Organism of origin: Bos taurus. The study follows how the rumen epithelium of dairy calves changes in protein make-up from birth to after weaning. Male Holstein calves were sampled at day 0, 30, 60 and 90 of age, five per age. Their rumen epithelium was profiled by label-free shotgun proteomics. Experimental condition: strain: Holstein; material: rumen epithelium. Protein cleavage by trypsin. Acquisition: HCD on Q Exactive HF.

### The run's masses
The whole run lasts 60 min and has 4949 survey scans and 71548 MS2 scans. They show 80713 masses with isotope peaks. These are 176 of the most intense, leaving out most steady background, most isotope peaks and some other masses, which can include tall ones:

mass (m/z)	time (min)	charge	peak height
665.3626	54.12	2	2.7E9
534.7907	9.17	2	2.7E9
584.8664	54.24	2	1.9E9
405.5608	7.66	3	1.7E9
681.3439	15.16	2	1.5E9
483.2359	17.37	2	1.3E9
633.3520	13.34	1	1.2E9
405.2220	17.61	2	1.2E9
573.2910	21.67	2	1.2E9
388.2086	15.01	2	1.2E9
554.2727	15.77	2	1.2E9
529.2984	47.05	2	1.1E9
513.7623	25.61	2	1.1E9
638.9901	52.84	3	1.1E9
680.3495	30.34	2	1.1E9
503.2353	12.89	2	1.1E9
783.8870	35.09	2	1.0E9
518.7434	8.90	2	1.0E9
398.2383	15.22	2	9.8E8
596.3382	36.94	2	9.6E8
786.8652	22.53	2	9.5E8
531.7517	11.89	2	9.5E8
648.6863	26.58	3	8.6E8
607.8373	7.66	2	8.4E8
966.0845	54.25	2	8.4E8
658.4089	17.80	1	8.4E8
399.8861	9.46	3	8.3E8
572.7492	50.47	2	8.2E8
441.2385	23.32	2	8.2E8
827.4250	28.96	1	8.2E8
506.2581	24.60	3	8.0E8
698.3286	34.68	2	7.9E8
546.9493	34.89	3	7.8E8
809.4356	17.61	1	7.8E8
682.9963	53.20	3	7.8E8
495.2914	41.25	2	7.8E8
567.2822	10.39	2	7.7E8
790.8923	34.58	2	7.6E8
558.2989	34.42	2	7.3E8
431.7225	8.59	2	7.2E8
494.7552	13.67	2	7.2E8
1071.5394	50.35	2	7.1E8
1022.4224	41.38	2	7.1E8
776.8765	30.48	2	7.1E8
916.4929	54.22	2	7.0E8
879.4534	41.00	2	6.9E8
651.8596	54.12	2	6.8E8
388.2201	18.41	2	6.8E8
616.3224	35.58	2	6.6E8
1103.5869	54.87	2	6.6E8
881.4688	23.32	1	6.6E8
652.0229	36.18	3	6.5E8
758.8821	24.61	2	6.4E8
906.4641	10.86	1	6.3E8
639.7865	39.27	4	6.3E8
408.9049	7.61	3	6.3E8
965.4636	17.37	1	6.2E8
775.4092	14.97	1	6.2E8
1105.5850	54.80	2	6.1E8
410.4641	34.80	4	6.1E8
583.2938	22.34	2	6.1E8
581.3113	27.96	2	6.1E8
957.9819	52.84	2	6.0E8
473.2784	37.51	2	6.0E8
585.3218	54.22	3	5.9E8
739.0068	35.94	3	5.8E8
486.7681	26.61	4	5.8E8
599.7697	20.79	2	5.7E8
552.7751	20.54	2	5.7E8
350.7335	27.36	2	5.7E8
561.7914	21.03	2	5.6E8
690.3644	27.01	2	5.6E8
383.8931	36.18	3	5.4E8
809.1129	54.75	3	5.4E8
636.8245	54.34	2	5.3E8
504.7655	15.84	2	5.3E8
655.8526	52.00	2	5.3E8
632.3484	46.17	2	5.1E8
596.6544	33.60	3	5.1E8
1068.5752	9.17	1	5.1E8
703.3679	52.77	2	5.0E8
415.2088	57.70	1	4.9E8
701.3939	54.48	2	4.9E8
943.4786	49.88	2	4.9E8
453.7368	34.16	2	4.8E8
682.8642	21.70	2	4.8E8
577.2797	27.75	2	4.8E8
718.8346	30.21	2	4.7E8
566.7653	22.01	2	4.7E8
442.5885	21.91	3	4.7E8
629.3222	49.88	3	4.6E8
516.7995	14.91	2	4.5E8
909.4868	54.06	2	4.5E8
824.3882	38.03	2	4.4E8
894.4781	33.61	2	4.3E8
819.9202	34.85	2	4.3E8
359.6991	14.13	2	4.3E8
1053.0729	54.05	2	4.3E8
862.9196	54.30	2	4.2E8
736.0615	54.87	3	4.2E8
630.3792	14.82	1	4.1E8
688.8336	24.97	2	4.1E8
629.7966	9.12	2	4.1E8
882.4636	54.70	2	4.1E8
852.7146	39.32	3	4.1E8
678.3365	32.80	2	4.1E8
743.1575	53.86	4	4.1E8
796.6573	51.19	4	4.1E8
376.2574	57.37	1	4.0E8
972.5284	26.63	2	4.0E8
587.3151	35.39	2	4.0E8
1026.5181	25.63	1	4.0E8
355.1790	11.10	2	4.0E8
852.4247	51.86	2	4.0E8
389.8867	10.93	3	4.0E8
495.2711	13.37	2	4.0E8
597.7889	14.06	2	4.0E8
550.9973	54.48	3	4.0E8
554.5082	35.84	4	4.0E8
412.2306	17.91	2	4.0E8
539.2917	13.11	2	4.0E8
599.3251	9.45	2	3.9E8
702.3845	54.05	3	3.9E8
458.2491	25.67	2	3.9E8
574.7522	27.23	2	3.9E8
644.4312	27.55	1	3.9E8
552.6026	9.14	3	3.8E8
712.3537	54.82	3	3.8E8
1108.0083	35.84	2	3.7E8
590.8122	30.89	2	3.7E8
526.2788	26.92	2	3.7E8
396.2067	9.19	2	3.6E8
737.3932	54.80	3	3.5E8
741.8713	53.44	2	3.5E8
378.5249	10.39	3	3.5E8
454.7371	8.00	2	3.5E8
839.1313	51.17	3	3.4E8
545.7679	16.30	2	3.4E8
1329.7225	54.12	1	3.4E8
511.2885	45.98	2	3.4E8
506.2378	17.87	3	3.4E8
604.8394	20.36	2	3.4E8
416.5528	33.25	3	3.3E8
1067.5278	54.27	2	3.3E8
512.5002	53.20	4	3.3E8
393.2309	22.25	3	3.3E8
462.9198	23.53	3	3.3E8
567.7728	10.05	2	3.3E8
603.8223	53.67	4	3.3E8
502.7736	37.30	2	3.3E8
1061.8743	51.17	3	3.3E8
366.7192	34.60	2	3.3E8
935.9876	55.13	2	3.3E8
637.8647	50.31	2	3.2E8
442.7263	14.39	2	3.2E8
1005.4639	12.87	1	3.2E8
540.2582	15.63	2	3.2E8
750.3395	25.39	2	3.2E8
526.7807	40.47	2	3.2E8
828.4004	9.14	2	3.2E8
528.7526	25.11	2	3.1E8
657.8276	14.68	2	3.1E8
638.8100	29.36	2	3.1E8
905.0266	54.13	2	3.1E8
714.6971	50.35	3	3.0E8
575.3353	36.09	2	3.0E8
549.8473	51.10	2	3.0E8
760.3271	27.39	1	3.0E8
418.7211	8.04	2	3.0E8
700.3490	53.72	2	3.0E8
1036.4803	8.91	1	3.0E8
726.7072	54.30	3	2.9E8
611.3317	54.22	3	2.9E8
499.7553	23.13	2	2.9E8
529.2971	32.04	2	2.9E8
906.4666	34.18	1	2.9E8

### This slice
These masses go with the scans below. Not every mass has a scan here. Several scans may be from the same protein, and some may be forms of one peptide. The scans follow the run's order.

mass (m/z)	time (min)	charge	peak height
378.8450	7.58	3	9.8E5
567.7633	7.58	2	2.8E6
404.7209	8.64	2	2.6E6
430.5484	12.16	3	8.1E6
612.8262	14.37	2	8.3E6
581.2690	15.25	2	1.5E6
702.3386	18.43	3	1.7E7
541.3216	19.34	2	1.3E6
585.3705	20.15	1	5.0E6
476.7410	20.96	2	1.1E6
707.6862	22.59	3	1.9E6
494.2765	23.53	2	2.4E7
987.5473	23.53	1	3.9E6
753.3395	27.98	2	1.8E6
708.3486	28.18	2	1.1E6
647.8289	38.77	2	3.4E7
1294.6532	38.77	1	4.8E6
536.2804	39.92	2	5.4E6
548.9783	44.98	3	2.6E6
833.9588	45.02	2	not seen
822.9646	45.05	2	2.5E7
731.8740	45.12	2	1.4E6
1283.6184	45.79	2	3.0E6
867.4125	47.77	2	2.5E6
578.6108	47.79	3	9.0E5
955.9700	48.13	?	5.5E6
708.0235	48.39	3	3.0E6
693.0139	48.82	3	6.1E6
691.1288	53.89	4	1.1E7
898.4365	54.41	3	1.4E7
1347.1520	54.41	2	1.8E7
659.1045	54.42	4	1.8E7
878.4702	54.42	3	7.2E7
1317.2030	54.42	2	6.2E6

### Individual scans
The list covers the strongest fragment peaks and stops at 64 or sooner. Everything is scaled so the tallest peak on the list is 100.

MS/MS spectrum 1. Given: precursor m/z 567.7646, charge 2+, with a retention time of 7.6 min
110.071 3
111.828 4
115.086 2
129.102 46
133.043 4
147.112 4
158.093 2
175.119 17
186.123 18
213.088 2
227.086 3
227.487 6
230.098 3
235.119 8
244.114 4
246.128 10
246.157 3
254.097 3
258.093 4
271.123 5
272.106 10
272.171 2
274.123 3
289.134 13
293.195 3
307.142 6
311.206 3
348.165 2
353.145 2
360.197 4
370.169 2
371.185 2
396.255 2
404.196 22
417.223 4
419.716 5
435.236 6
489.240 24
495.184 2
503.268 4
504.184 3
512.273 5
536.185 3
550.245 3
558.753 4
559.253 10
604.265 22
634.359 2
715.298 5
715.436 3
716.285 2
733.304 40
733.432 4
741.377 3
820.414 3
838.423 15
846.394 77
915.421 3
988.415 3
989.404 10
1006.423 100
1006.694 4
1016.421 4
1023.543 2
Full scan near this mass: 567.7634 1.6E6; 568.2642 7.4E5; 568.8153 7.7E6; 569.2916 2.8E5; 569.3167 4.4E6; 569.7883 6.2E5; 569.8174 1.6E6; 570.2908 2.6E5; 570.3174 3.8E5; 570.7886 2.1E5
Annotation:
- y1, 175.119
- y2, 246.157
- y3, 360.197
- y4, 489.240
- y5, 604.265
- y6, 733.304
- y7, 846.394
- y8, 1006.423
- b2, 289.134
- y1-NH3, 158.093
- y6-H2O, 715.298
- y6-NH3, 716.285
- y8-H2O, 988.415
- y8-NH3, 989.404
- b2-H2O, 271.123
- b2-NH3, 272.106
- parent-H2O++, 558.753
- parent-NH3++, 559.253
- C(+57.02)L-CO internal, 246.128
- C(+57.02)L internal, 274.123
- imm C(cam), 133.043
Match: KC(+57.02)LEDENAR (secure)

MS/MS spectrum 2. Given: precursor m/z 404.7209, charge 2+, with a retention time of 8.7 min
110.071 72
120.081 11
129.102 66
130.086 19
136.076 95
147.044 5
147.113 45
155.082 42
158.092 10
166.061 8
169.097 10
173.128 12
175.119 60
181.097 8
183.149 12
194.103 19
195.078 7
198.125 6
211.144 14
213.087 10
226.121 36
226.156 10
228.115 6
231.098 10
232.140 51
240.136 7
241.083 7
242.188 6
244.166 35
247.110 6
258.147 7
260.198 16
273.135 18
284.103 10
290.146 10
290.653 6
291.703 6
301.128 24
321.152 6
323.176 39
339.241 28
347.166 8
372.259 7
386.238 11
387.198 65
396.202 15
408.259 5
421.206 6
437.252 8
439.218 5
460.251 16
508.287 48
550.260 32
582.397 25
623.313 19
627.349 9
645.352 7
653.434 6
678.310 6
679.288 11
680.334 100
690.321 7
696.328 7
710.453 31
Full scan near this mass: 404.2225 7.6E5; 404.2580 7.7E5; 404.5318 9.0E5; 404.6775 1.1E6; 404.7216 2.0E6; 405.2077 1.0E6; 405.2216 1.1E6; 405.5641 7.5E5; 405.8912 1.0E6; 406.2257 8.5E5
Annotation:
- y1, 175.119
- y2, 232.140
- y3, 347.166
- y4, 460.251
- y5, 623.313
- y6, 680.334
- y1-NH3, 158.092
- b2-NH3, 169.097
- parent-NH3++, 396.202
- imm Y, 136.076
Match: KGYIDGR (secure)

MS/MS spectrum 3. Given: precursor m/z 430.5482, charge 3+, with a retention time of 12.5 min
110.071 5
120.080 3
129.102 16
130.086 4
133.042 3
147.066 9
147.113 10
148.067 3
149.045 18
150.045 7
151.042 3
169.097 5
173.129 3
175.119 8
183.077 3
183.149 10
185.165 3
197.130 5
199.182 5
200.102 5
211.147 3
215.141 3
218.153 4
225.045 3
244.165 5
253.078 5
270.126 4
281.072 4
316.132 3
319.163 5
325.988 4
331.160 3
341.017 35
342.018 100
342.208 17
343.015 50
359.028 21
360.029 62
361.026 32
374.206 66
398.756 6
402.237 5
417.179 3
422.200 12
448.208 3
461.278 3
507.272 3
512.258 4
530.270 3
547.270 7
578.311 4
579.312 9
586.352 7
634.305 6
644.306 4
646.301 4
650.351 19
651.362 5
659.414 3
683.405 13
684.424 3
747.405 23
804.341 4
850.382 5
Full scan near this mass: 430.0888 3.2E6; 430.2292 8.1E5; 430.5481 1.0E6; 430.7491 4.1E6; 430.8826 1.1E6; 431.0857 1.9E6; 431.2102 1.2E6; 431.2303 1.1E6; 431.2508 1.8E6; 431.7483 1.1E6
Annotation:
- y1, 147.113
- y6, 644.306
- y7, 804.341
- y1-H2O, 129.102
- y1-NH3, 130.086
- imm H, 110.071
- imm F, 120.080
- imm C(cam), 133.042
Match: KFPLC(+57.02)DGSHTK (favoured)

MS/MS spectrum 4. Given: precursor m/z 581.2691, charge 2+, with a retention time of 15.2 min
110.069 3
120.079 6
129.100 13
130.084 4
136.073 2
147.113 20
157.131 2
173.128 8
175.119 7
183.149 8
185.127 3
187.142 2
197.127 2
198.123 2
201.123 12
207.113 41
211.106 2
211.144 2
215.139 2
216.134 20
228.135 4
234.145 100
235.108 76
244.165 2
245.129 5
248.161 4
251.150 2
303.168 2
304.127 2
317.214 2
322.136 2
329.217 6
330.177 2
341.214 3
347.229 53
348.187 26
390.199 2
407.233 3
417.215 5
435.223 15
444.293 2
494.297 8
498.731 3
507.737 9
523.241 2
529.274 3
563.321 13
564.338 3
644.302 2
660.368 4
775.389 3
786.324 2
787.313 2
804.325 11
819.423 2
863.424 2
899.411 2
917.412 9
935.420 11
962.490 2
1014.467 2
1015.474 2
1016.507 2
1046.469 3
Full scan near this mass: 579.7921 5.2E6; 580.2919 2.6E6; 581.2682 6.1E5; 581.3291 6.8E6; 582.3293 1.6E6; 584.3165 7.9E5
Annotation:
- y1, 147.113
- y2, 248.161
- y5, 529.274
- y6, 644.302
- y7, 804.325
- y8, 917.412
- y9, 1014.467
- y9++, 507.737
- b2, 245.129
- y1-NH3, 130.084
- y7-H2O, 786.324
- y8-H2O, 899.411
- y9-H2O++, 498.731
- imm H, 110.069
- imm F, 120.079
- y9 13C, 1015.474
Match: FPLC(+57.02)DGSHTK (probable)

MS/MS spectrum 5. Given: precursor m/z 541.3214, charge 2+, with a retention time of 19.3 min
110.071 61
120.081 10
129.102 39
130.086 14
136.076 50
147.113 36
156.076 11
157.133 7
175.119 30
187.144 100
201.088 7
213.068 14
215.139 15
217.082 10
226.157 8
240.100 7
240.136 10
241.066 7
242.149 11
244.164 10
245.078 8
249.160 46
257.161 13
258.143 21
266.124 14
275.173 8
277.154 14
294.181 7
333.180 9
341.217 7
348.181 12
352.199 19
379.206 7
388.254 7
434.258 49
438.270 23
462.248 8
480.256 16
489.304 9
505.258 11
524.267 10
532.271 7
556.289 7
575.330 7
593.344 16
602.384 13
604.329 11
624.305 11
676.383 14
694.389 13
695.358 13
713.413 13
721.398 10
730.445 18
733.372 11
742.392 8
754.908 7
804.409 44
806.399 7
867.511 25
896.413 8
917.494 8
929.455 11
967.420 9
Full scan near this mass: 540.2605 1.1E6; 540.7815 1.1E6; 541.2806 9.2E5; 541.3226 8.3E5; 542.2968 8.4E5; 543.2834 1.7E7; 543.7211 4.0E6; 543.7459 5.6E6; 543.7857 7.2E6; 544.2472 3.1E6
Annotation:
- y1, 147.113
- y2, 275.173
- y3, 388.254
- y4, 489.304
- y5, 602.384
- y6, 730.445
- y7, 867.511
- y7++, 434.258
- b2, 215.139
- b3, 352.199
- b4, 480.256
- b5, 593.344
- b6, 694.389
- y1-H2O, 129.102
- y1-NH3, 130.086
- y2-H2O, 257.161
- y2-NH3, 258.143
- y6-NH3, 713.413
- b4-H2O, 462.248
- b5-H2O, 575.330
- b6-H2O, 676.383
- a2, 187.144
- QL internal, 242.149
- HQ internal, 266.124
- IHQ internal, 379.206
- imm H, 110.071
Match: TIHQLTLQK (secure)

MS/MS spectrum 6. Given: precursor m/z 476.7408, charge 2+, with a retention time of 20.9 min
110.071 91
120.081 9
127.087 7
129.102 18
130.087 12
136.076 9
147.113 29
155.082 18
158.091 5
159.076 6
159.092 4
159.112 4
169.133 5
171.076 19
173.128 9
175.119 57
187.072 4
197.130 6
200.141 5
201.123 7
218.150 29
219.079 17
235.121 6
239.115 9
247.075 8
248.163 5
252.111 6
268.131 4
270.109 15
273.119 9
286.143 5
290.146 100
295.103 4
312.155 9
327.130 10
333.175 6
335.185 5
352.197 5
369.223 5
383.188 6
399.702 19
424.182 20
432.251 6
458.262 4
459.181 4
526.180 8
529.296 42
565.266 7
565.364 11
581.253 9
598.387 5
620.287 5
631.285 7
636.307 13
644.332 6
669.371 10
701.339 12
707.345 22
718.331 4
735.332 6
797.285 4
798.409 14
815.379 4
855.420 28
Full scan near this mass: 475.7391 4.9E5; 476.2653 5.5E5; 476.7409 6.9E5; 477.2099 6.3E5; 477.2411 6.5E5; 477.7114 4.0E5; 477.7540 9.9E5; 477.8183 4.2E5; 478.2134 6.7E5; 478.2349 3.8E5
Annotation:
- y1, 147.113
- y2, 218.150
- y3, 333.175
- y4, 432.251
- y5, 529.296
- y6, 644.332
- y7, 701.339
- y8, 798.409
- y8++, 399.702
- y9, 855.420
- b2, 155.082
- b5, 424.182
- b8, 735.332
- y1-H2O, 129.102
- y1-NH3, 130.087
- y2-H2O, 200.141
- y2-NH3, 201.123
- a2, 127.087
- PGD internal, 270.109
- DPV internal, 312.155
- GPGD internal, 327.130
- PGDPVD internal, 581.253
Match: PGPGDPVDAK (secure)

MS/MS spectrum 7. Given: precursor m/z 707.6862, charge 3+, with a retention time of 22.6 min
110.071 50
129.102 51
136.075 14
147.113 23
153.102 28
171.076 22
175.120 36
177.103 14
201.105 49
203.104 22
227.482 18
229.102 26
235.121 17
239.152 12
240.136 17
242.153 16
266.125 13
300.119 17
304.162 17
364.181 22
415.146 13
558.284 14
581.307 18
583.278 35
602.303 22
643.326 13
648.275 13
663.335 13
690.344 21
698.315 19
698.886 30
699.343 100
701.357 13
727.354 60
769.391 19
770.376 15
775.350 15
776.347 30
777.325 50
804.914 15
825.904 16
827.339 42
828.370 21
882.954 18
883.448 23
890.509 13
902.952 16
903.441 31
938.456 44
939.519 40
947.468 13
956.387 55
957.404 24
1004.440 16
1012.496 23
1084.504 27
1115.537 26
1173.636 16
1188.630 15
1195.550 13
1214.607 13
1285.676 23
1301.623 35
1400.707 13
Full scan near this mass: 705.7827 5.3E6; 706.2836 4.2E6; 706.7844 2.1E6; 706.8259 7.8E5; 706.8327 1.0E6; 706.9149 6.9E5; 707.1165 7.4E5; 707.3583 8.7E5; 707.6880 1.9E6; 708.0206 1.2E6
Annotation:
- y1, 175.120
- y5, 583.278
- y6, 698.315
- y7, 827.339
- y8, 956.387
- y9, 1084.504
- y13++, 770.376
- y15++, 902.952
- y15+++, 602.303
- b2, 203.104
- b5, 581.307
- b13++, 769.391
- y14-NH3++, 825.904
- b8-H2O, 890.509
- b16-H2O++, 882.954
- b16-NH3++, 883.448
- parent-H2O+++, 701.357
- imm H, 110.071
- imm Y, 136.075
Match: TTIHQLTLQKEEDTSGYR at M+1 (favoured); TTIHQLTLQ(+0.98)KEEDTSGYR (outside chance); PMQGVAHVSVC(+57.02)QKPYTYR (outside chance)

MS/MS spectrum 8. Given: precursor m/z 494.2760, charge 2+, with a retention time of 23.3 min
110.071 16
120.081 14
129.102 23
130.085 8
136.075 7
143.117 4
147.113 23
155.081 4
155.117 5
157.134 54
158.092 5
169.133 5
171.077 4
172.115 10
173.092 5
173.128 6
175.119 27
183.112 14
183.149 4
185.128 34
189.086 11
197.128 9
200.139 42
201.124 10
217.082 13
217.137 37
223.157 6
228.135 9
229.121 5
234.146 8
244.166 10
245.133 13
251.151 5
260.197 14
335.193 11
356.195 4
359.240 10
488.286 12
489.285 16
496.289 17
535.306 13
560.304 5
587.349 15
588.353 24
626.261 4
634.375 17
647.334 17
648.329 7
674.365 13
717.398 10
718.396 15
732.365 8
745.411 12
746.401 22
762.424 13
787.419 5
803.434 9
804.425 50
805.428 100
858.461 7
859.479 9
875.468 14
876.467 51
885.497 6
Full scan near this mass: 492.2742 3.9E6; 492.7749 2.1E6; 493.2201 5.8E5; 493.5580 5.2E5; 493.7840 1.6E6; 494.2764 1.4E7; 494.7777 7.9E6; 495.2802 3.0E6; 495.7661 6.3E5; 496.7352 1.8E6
Annotation:
- y1, 175.119
- y3, 359.240
- y4, 488.286
- y5, 587.349
- y7, 803.434
- b2, 185.128
- y1-NH3, 158.092
- a2, 157.134
- a3, 244.166
Match: LASEVEALR (secure)

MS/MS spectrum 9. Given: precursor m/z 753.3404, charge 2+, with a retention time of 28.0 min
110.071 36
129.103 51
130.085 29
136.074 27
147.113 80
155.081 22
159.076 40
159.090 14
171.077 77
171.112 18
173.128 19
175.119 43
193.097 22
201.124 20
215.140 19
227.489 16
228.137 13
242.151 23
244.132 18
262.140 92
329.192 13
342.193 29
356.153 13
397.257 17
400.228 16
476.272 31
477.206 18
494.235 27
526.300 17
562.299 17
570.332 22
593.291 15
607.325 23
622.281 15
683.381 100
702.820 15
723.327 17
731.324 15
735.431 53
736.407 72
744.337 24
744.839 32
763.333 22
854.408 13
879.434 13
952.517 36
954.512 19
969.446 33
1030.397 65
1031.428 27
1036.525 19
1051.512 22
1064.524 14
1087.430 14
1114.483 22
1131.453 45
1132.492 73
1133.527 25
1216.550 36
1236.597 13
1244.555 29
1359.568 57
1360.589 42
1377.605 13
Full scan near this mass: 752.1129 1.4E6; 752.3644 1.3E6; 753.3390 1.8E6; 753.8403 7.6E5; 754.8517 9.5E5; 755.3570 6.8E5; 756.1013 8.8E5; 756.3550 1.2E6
Annotation:
- y1, 147.113
- y2, 262.140
- y4, 476.272
- y7, 854.408
- y8, 969.446
- y9, 1132.492
- y12++, 702.820
- b2, 159.076
- b9, 1030.397
- b10, 1131.453
- b11, 1244.555
- b12, 1359.568
- y1-H2O, 129.103
- y1-NH3, 130.085
- y2-H2O, 244.132
- y6-H2O, 723.327
- y9-H2O, 1114.483
- y10-NH3++, 622.281
- b4-H2O, 356.153
- a11, 1216.550
- parent-H2O++, 744.337
- parent-NH3++, 744.839
- imm Y, 136.074
Match: TGSQYDIQDTIDK + a sodium ion in place of a proton (+21.982 Da) (site open) (probable)

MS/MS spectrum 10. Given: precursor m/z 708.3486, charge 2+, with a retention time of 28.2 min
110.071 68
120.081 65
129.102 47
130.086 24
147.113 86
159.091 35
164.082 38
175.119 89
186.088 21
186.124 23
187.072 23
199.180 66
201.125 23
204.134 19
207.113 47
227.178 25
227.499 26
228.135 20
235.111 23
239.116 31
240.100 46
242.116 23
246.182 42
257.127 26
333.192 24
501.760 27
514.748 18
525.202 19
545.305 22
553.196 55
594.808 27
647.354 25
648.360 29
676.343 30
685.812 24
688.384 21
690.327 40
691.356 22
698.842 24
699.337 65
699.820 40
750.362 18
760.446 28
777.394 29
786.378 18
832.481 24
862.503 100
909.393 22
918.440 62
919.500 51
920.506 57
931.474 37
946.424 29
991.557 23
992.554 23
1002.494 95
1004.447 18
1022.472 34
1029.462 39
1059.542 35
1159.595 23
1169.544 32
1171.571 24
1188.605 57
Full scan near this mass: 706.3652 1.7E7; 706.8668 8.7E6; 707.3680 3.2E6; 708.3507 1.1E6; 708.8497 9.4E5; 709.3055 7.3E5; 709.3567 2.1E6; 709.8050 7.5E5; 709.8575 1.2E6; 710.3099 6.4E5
Annotation:
- y1, 147.113
- y2, 333.192
- y5, 688.384
- y7, 918.440
- y9, 1159.595
- b2, 257.127
- y1-H2O, 129.102
- y1-NH3, 130.086
- y6-NH3, 786.378
- y8-NH3, 1029.462
- y8-H2O++, 514.748
- b2-H2O, 239.116
- b2-NH3, 240.100
- parent-H2O++, 699.337
- imm W, 159.091
Match: QQIQN(+0.98)DLNQWK (probable)

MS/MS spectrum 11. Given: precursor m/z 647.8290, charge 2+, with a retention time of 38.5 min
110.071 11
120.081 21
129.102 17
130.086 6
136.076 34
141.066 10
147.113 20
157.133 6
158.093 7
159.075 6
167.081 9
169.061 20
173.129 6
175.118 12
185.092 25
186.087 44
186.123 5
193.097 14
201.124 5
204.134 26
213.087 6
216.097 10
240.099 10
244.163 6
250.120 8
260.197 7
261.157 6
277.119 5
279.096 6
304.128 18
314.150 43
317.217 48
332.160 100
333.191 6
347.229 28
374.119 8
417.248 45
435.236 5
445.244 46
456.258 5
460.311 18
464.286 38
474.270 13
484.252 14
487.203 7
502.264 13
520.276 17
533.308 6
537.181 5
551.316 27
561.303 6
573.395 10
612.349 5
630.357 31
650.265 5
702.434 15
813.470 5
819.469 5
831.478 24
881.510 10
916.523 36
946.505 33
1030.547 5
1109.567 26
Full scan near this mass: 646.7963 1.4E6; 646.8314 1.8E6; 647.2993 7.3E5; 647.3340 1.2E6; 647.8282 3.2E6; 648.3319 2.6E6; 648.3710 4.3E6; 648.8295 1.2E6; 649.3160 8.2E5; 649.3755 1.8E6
Annotation:
- y1, 147.113
- y2, 260.197
- y3, 347.229
- y4, 460.311
- y5, 573.395
- y6, 702.434
- y7, 831.478
- y8, 946.505
- y9, 1109.567
- b2, 186.087
- y1-H2O, 129.102
- y1-NH3, 130.086
- y7-H2O, 813.470
- b2-NH3, 169.061
- a2, 158.093
- DEE internal, 374.119
- DEEI internal, 487.203
- YDEE internal, 537.181
- imm Y, 136.076
Match: ANYDEEIISLK (secure)

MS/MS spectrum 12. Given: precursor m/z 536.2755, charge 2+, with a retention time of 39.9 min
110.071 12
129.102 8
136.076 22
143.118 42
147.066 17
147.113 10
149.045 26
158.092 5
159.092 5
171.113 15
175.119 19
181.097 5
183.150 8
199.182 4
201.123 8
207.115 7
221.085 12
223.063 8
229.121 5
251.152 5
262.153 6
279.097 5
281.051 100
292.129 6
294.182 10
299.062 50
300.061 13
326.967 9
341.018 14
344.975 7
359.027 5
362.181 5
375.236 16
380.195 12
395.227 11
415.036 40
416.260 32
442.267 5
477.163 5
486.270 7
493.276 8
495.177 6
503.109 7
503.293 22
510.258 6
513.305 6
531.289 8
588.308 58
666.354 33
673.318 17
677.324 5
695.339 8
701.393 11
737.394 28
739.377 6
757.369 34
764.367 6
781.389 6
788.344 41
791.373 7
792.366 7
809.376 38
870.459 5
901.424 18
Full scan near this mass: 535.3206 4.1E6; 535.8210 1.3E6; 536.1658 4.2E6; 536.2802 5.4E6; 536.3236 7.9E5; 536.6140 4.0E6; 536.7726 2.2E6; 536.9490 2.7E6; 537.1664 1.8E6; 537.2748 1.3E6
Annotation:
- y1, 147.113
- y2, 294.182
- y3, 395.227
- y4, 510.258
- y5, 673.318
- y6, 788.344
- y7, 901.424
- b2, 171.113
- b6, 677.324
- y1-H2O, 129.102
- a2, 143.118
- imm Y, 136.076
Match: GLIDYDTFK (probable)

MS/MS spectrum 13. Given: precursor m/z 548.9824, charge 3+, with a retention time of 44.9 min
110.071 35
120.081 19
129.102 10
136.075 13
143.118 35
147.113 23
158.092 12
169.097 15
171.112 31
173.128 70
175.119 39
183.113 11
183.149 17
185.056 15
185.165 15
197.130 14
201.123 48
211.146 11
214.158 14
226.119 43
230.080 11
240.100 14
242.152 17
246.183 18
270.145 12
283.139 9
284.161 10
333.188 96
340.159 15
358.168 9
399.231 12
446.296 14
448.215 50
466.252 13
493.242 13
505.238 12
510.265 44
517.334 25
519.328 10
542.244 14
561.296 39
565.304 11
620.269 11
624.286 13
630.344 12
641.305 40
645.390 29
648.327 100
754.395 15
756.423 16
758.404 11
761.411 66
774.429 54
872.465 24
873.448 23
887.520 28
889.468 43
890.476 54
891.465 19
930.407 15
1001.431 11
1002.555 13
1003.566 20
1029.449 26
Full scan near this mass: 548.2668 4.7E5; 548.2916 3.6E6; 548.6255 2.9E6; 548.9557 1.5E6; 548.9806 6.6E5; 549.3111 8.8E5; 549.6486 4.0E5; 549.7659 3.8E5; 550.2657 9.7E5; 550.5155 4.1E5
Annotation:
- y1, 147.113
- y2, 246.183
- y4, 446.296
- y5, 517.334
- y6, 645.390
- y7, 774.429
- y8, 887.520
- b2, 201.123
- b6, 630.344
- b7, 758.404
- y1-H2O, 129.102
- y7-H2O, 756.423
- b2-H2O, 183.113
- b3-H2O, 270.145
- a2, 173.128
Match: VTSLTQQLEQASIVK (probable)

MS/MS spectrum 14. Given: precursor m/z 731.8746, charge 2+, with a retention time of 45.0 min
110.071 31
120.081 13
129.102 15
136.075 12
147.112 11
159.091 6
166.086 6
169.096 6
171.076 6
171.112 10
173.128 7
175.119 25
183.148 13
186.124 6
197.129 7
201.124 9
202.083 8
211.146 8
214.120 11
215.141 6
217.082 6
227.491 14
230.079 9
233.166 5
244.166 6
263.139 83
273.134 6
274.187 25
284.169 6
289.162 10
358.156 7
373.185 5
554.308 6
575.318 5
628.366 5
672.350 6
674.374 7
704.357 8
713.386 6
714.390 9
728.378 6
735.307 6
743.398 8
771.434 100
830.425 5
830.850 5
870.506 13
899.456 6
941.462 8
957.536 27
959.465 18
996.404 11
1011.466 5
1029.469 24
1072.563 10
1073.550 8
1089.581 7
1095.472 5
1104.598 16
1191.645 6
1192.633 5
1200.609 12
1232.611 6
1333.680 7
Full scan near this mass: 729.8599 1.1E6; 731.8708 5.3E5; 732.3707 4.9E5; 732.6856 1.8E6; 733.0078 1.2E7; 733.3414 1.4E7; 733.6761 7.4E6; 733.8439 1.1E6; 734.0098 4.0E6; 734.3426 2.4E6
Annotation:
- y1, 166.086
- y2, 263.139
- b6, 672.350
- b7, 743.398
- b8, 830.425
- b9, 959.465
- b10, 1072.563
- b11, 1200.609
- y3-H2O, 373.185
- b9-H2O, 941.462
- imm F, 120.081
Match: KSVEEVASEIQPF (secure)

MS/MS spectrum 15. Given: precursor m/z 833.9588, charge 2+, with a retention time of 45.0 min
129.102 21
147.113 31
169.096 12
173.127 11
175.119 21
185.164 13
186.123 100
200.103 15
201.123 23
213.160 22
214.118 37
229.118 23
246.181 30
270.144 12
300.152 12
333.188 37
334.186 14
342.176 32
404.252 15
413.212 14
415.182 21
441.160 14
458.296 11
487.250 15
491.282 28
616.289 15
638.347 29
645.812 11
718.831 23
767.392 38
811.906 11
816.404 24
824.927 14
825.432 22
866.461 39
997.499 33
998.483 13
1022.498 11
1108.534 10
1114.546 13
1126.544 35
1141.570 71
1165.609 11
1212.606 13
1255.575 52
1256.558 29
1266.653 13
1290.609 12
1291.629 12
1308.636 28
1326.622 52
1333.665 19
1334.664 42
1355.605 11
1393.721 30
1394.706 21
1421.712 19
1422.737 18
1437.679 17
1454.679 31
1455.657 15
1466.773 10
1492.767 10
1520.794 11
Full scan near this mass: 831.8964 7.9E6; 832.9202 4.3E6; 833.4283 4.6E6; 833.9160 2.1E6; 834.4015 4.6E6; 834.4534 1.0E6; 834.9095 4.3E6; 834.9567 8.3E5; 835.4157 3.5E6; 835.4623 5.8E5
Relative to scan 13, this peptide measures about 21.98 Da heavier. The peaks in common include that scan's b2, y1 and y2.
Annotation:
- y1, 147.113
- y2, 246.181
- y10, 1165.609
- y11, 1266.653
- y13, 1466.773
- b2, 201.123
- b9, 1022.498
- b12, 1308.636
- b13, 1421.712
- b14, 1520.794
- y1-H2O, 129.102
- b3-H2O, 270.144
- b12-H2O, 1290.609
- b12-NH3, 1291.629
- a2, 173.127
- a13, 1393.721
- parent-NH3++, 825.432
Match: VTSLTQQLEQASIVK with a sodium ion in place of a proton (+21.982 Da); the site is not settled (probable)

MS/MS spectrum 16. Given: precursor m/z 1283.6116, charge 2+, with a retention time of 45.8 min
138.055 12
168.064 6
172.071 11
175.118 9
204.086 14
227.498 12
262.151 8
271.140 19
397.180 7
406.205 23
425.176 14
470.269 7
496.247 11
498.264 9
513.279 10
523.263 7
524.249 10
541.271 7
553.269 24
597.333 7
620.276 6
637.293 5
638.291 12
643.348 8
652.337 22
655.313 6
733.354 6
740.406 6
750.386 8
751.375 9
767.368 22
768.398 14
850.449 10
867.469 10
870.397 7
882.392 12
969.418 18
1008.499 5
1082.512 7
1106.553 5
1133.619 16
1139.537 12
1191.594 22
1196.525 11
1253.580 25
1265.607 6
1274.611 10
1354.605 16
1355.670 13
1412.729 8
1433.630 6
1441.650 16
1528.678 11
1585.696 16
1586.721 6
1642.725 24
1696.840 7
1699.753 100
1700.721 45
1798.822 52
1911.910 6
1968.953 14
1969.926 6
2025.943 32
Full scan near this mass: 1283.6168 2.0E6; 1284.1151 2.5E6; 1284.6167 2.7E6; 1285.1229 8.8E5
Annotation:
- y1, 175.118
- y2, 262.151
- y4, 406.205
- y5, 553.269
- y6, 652.337
- y7, 767.368
- y8, 882.392
- y9, 969.418
- y10, 1082.512
- y11, 1139.537
- y13, 1253.580
- y14, 1354.605
- y15, 1441.650
- y16, 1528.678
- y17, 1585.696
- y18, 1642.725
- y19, 1699.753
- y20, 1798.822
- y21, 1911.910
- y22, 1968.953
- y23, 2025.943
- b2, 172.071
- b3, 271.140
- b7, 541.271
- b9, 655.313
- b10, 768.398
- b11, 867.469
- b6-NH3, 425.176
- b7-H2O, 523.263
- b7-NH3, 524.249
- b9-H2O, 637.293
- b9-NH3, 638.291
- b10-H2O, 750.386
- b10-NH3, 751.375
- b11-NH3, 850.449
- a7, 513.279
- a10, 740.406
- parent-H2O++, 1274.611
Match: NGVGGGVGGIVGGGSSTGGGLSDDVFGSSR (secure)

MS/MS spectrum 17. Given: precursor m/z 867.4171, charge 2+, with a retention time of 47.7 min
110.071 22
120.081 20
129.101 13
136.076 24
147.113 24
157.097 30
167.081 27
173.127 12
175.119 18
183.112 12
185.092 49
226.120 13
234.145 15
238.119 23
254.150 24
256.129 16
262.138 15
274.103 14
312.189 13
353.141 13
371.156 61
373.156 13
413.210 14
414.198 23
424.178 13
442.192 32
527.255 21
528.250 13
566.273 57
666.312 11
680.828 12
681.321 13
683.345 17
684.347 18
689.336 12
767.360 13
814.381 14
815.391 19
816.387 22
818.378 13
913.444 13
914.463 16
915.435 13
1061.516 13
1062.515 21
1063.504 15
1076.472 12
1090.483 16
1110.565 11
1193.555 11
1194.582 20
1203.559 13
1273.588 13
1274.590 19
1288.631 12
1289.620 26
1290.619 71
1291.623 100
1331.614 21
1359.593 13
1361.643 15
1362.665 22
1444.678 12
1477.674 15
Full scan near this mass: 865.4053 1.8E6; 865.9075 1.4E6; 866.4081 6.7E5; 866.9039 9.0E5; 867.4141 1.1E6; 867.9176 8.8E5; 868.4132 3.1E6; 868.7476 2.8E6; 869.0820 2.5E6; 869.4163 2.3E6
Annotation:
- y1, 147.113
- y2, 262.138
- y8, 1090.483
- y9, 1203.559
- y10, 1331.614
- y10++, 666.312
- y12++, 767.360
- b11, 1359.593
- y1-H2O, 129.101
- b2-H2O, 183.112
- b3-H2O, 254.150
- a2, 173.127
- imm Y, 136.076
Match: VTAMQLYEC(+57.02)QLIDK with a sodium ion in place of a proton (+21.982 Da) (unlocalised) (probable)

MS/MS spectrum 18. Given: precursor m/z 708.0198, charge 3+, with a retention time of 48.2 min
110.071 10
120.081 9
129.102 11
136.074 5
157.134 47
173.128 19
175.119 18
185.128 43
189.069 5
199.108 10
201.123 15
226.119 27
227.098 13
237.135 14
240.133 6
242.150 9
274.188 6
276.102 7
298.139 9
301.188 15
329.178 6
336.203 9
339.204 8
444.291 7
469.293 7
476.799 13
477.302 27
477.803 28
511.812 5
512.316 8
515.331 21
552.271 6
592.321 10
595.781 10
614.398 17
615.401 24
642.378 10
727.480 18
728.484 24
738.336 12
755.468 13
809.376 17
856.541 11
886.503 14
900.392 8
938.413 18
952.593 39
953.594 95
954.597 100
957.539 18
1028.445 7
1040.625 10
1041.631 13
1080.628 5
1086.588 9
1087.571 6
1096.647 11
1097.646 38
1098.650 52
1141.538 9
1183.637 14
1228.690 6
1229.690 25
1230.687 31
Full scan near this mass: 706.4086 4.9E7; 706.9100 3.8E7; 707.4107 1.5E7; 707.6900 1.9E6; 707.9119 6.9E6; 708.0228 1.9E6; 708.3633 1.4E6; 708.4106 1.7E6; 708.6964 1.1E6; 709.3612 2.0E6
Annotation: none
Match: unidentified

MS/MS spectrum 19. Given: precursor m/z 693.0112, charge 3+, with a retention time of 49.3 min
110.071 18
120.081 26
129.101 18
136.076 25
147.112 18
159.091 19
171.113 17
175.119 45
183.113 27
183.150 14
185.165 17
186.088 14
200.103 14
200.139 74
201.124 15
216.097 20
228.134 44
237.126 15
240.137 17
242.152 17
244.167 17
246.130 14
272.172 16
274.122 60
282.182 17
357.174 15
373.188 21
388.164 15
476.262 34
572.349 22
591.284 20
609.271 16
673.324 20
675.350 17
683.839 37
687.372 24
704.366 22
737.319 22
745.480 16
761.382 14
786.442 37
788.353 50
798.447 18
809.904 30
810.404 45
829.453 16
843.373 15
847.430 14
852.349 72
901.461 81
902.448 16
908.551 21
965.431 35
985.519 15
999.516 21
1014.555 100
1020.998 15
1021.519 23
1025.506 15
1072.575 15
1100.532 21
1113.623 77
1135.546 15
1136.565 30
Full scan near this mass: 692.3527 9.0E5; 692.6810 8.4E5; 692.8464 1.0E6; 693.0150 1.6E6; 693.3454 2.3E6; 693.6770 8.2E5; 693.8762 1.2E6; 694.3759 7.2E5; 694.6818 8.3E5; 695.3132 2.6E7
Annotation:
- y1, 175.119
- y5, 609.271
- y6, 737.319
- y7, 852.349
- y8, 965.431
- y10, 1135.546
- b2, 201.124
- b10, 999.516
- y6-CH4SO, 673.324
- y7-CH4SO, 788.353
- b2-H2O, 183.113
Match: LSLQDAVSQGLIDQDM(+15.99)ATR (probable)

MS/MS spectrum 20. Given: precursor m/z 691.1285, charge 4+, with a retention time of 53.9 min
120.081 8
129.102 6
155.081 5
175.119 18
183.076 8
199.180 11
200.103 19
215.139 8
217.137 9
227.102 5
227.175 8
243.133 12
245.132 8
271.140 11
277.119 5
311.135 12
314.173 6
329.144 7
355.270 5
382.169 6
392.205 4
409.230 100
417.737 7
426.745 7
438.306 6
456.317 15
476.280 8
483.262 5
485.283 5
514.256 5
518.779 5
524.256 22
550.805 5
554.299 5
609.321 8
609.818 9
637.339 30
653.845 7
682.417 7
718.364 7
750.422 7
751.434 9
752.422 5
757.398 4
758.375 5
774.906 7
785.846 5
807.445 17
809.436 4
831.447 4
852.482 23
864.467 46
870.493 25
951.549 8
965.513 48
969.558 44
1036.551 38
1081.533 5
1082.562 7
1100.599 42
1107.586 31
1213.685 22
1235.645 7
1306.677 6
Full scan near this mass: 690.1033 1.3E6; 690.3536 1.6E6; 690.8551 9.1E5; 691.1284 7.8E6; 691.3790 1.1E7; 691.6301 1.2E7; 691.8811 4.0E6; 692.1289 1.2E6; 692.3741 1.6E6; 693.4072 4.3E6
Annotation:
- y1, 175.119
- y3, 409.230
- y4, 524.256
- y5, 637.339
- y6, 750.422
- y7, 807.445
- y8, 864.467
- y9, 965.513
- y9++, 483.262
- y10, 1036.551
- y10++, 518.779
- y11, 1107.586
- y11++, 554.299
- y12, 1235.645
- y13, 1306.677
- y13++, 653.845
- y14++, 718.364
- y15++, 774.906
- y16++, 831.447
- b3, 355.270
- b4, 456.317
- b6, 682.417
- b8, 870.493
- b9, 969.558
- b9++, 485.283
- b10, 1100.599
- b10++, 550.805
- b11, 1213.685
- y3-NH3, 392.205
- y12-H2O++, 609.321
- y12-NH3++, 609.818
- b4-H2O, 438.306
- b7-H2O, 751.434
- b7-NH3, 752.422
- b8-H2O, 852.482
- b8-H2O++, 426.745
- b9-H2O, 951.549
- b9-H2O++, 476.280
- LI-CO internal, 199.180
- AQ internal, 200.103
- IT internal, 215.139
- ML-CO internal, 217.137
- PE internal, 227.102
- LI internal, 227.175
- LE internal, 243.133
- ML internal, 245.132
- AQA internal, 271.140
- EAQ-H2O internal, 311.135
- LEA internal, 314.173
- EAQ internal, 329.144
Match: KLITPESTVMLLEAQAATGGIIDPHR (secure)

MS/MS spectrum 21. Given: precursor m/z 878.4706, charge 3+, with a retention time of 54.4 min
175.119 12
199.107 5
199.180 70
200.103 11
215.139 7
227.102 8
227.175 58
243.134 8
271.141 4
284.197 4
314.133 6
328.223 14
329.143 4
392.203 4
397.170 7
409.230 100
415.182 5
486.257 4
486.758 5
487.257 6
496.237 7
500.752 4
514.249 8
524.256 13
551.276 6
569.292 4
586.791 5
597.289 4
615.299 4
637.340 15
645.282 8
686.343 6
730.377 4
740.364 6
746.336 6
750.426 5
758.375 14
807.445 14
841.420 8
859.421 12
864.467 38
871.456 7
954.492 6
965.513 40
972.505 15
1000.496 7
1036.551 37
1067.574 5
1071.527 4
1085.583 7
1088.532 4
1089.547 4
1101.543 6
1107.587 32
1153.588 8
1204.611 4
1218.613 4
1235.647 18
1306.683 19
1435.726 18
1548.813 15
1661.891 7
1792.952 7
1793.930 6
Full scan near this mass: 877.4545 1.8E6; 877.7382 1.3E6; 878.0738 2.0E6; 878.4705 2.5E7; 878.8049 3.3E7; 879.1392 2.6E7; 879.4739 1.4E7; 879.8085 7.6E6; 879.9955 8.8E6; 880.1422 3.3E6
Compared with scan 20, the neutral mass is about 128.09 Da lighter. The peaks in common include scan 20's y6, y7, y8, y9, y10, y11, y12 and y13. Moved by the same mass: scan 20's b3 to 227.175 (b2 here), b4 to 328.223 (b3 here), b10 to 972.505 (b9 here), b11 to 1085.583 (b10 here).
Annotation:
- y1, 175.119
- y3, 409.230
- y4, 524.256
- y5, 637.340
- y6, 750.426
- y7, 807.445
- y8, 864.467
- y9, 965.513
- y10, 1036.551
- y11, 1107.587
- y12, 1235.647
- y13, 1306.683
- y14, 1435.726
- y15, 1548.813
- y16, 1661.891
- y22++, 1153.588
- b2, 227.175
- b3, 328.223
- b9, 972.505
- b10, 1085.583
- y3-NH3, 392.203
- y12-NH3, 1218.613
- b9-H2O, 954.492
- b10-H2O, 1067.574
- a2, 199.180
- TP internal, 199.107
- AQ internal, 200.103
- IT internal, 215.139
- PE internal, 227.102
- LE internal, 243.134
- AQA internal, 271.141
- GII internal, 284.197
- PES internal, 314.133
- EAQ internal, 329.143
- TPES internal, 415.182
- MLLE internal, 487.257
- PESTV internal, 514.249
Match: LITPESTVMLLEAQAATGGIIDPHR (secure)

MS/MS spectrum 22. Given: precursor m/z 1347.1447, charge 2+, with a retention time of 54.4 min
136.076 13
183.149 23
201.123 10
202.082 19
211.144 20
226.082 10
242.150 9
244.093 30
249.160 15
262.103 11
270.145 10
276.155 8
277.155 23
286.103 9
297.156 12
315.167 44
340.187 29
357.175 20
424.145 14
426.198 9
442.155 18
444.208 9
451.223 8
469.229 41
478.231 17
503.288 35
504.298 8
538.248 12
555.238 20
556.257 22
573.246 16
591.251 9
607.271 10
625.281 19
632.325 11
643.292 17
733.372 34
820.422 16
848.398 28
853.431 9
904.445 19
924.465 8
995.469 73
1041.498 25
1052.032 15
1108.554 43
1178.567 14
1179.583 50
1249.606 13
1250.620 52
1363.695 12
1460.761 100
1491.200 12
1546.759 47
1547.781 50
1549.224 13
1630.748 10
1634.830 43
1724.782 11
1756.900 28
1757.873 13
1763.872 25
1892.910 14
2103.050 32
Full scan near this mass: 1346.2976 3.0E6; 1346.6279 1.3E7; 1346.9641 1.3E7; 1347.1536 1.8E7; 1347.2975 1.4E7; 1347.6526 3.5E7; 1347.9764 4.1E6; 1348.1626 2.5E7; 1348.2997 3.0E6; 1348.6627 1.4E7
Annotation:
- y2, 276.155
- y4, 503.288
- y5, 632.325
- y6, 733.372
- y7, 848.398
- y8, 995.469
- y9, 1108.554
- y10, 1179.583
- y11, 1250.620
- y12, 1363.695
- y13, 1460.761
- y14, 1547.781
- y15, 1634.830
- y16, 1763.872
- y17, 1892.910
- y19, 2103.050
- y19++, 1052.032
- b3, 262.103
- b3-H2O, 244.093
- b4-H2O, 357.175
- b5-H2O, 444.208
- b6-H2O, 573.246
- PL-CO internal, 183.149
- SL internal, 201.123
- PL internal, 211.144
- EPL internal, 340.187
- EPLE internal, 469.229
- PLEES internal, 556.257
- PLEESS internal, 643.292
Match: SSSLSEPLEESSPIAAIFDTENLEK (probable)

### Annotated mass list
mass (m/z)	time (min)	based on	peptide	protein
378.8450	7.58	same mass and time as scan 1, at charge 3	KC(+57.02)LEDENAR	DSP
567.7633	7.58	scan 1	KC(+57.02)LEDENAR	DSP
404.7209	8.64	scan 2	KGYIDGR	DSP
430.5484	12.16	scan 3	KFPLC(+57.02)DGSHTK (uncertain)	CISD1, if the peptide is right
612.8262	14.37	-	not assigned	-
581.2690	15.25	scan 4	FPLC(+57.02)DGSHTK	CISD1
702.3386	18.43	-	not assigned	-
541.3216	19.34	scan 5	TIHQLTLQK	DSP
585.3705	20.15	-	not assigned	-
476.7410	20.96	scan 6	PGPGDPVDAK	COA3
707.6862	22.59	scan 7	TTIHQLTLQKEEDTSGYR at M+1 (modification uncertain)	DSP
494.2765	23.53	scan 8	LASEVEALR	DSP
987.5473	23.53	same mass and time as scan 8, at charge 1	LASEVEALR	DSP
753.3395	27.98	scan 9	TGSQYDIQDTIDK plus a sodium ion in place of a proton (+21.982 Da), site not determined	DSP
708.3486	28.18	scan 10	QQIQN(+0.98)DLNQWK	DSP
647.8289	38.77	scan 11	ANYDEEIISLK	DSP
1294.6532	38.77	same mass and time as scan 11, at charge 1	ANYDEEIISLK	DSP
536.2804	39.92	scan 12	GLIDYDTFK	DSP
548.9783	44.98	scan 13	VTSLTQQLEQASIVK	DSP
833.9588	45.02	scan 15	VTSLTQQLEQASIVK, carrying a sodium ion in place of a proton (+21.982 Da) at an undetermined site	DSP
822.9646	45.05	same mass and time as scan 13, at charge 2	VTSLTQQLEQASIVK	DSP
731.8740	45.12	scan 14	KSVEEVASEIQPF	DSP
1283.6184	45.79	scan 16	NGVGGGVGGIVGGGSSTGGGLSDDVFGSSR	DSP
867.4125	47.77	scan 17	VTAMQLYEC(+57.02)QLIDK and a sodium ion in place of a proton (+21.982 Da), position not fixed by the fragments	DSP
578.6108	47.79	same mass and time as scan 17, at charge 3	VTAMQLYEC(+57.02)QLIDK, carrying a sodium ion in place of a proton (+21.982 Da) at an undetermined site	DSP
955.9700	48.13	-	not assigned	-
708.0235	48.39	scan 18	not assigned	-
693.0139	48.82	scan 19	LSLQDAVSQGLIDQDM(+15.99)ATR	DSP
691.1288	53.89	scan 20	KLITPESTVMLLEAQAATGGIIDPHR	DSP
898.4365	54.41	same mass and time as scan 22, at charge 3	SSSLSEPLEESSPIAAIFDTENLEK	DSP
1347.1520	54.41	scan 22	SSSLSEPLEESSPIAAIFDTENLEK	DSP
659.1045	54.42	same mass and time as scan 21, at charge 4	LITPESTVMLLEAQAATGGIIDPHR	DSP
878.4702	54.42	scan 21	LITPESTVMLLEAQAATGGIIDPHR	DSP
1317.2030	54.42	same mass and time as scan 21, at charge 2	LITPESTVMLLEAQAATGGIIDPHR	DSP

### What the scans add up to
- Scans 1, 2, 5, 7, 8, 9, 10, 11, 12, 13, 14, 15, 16, 17, 19, 20, 21 and 22: 17 peptides of Desmoplakin (DSP, E1BKT9). These scans cover residues 1363-1373, 1385-1402, 1508-1516, 1622-1636, 1667-1675, 1868-1878, 1985-1998, 2009-2021, 2048-2073, 2496-2504, 2534-2546, 2575-2604, 2624-2648, 2687-2705 and 2771-2777 of its 2889 residues.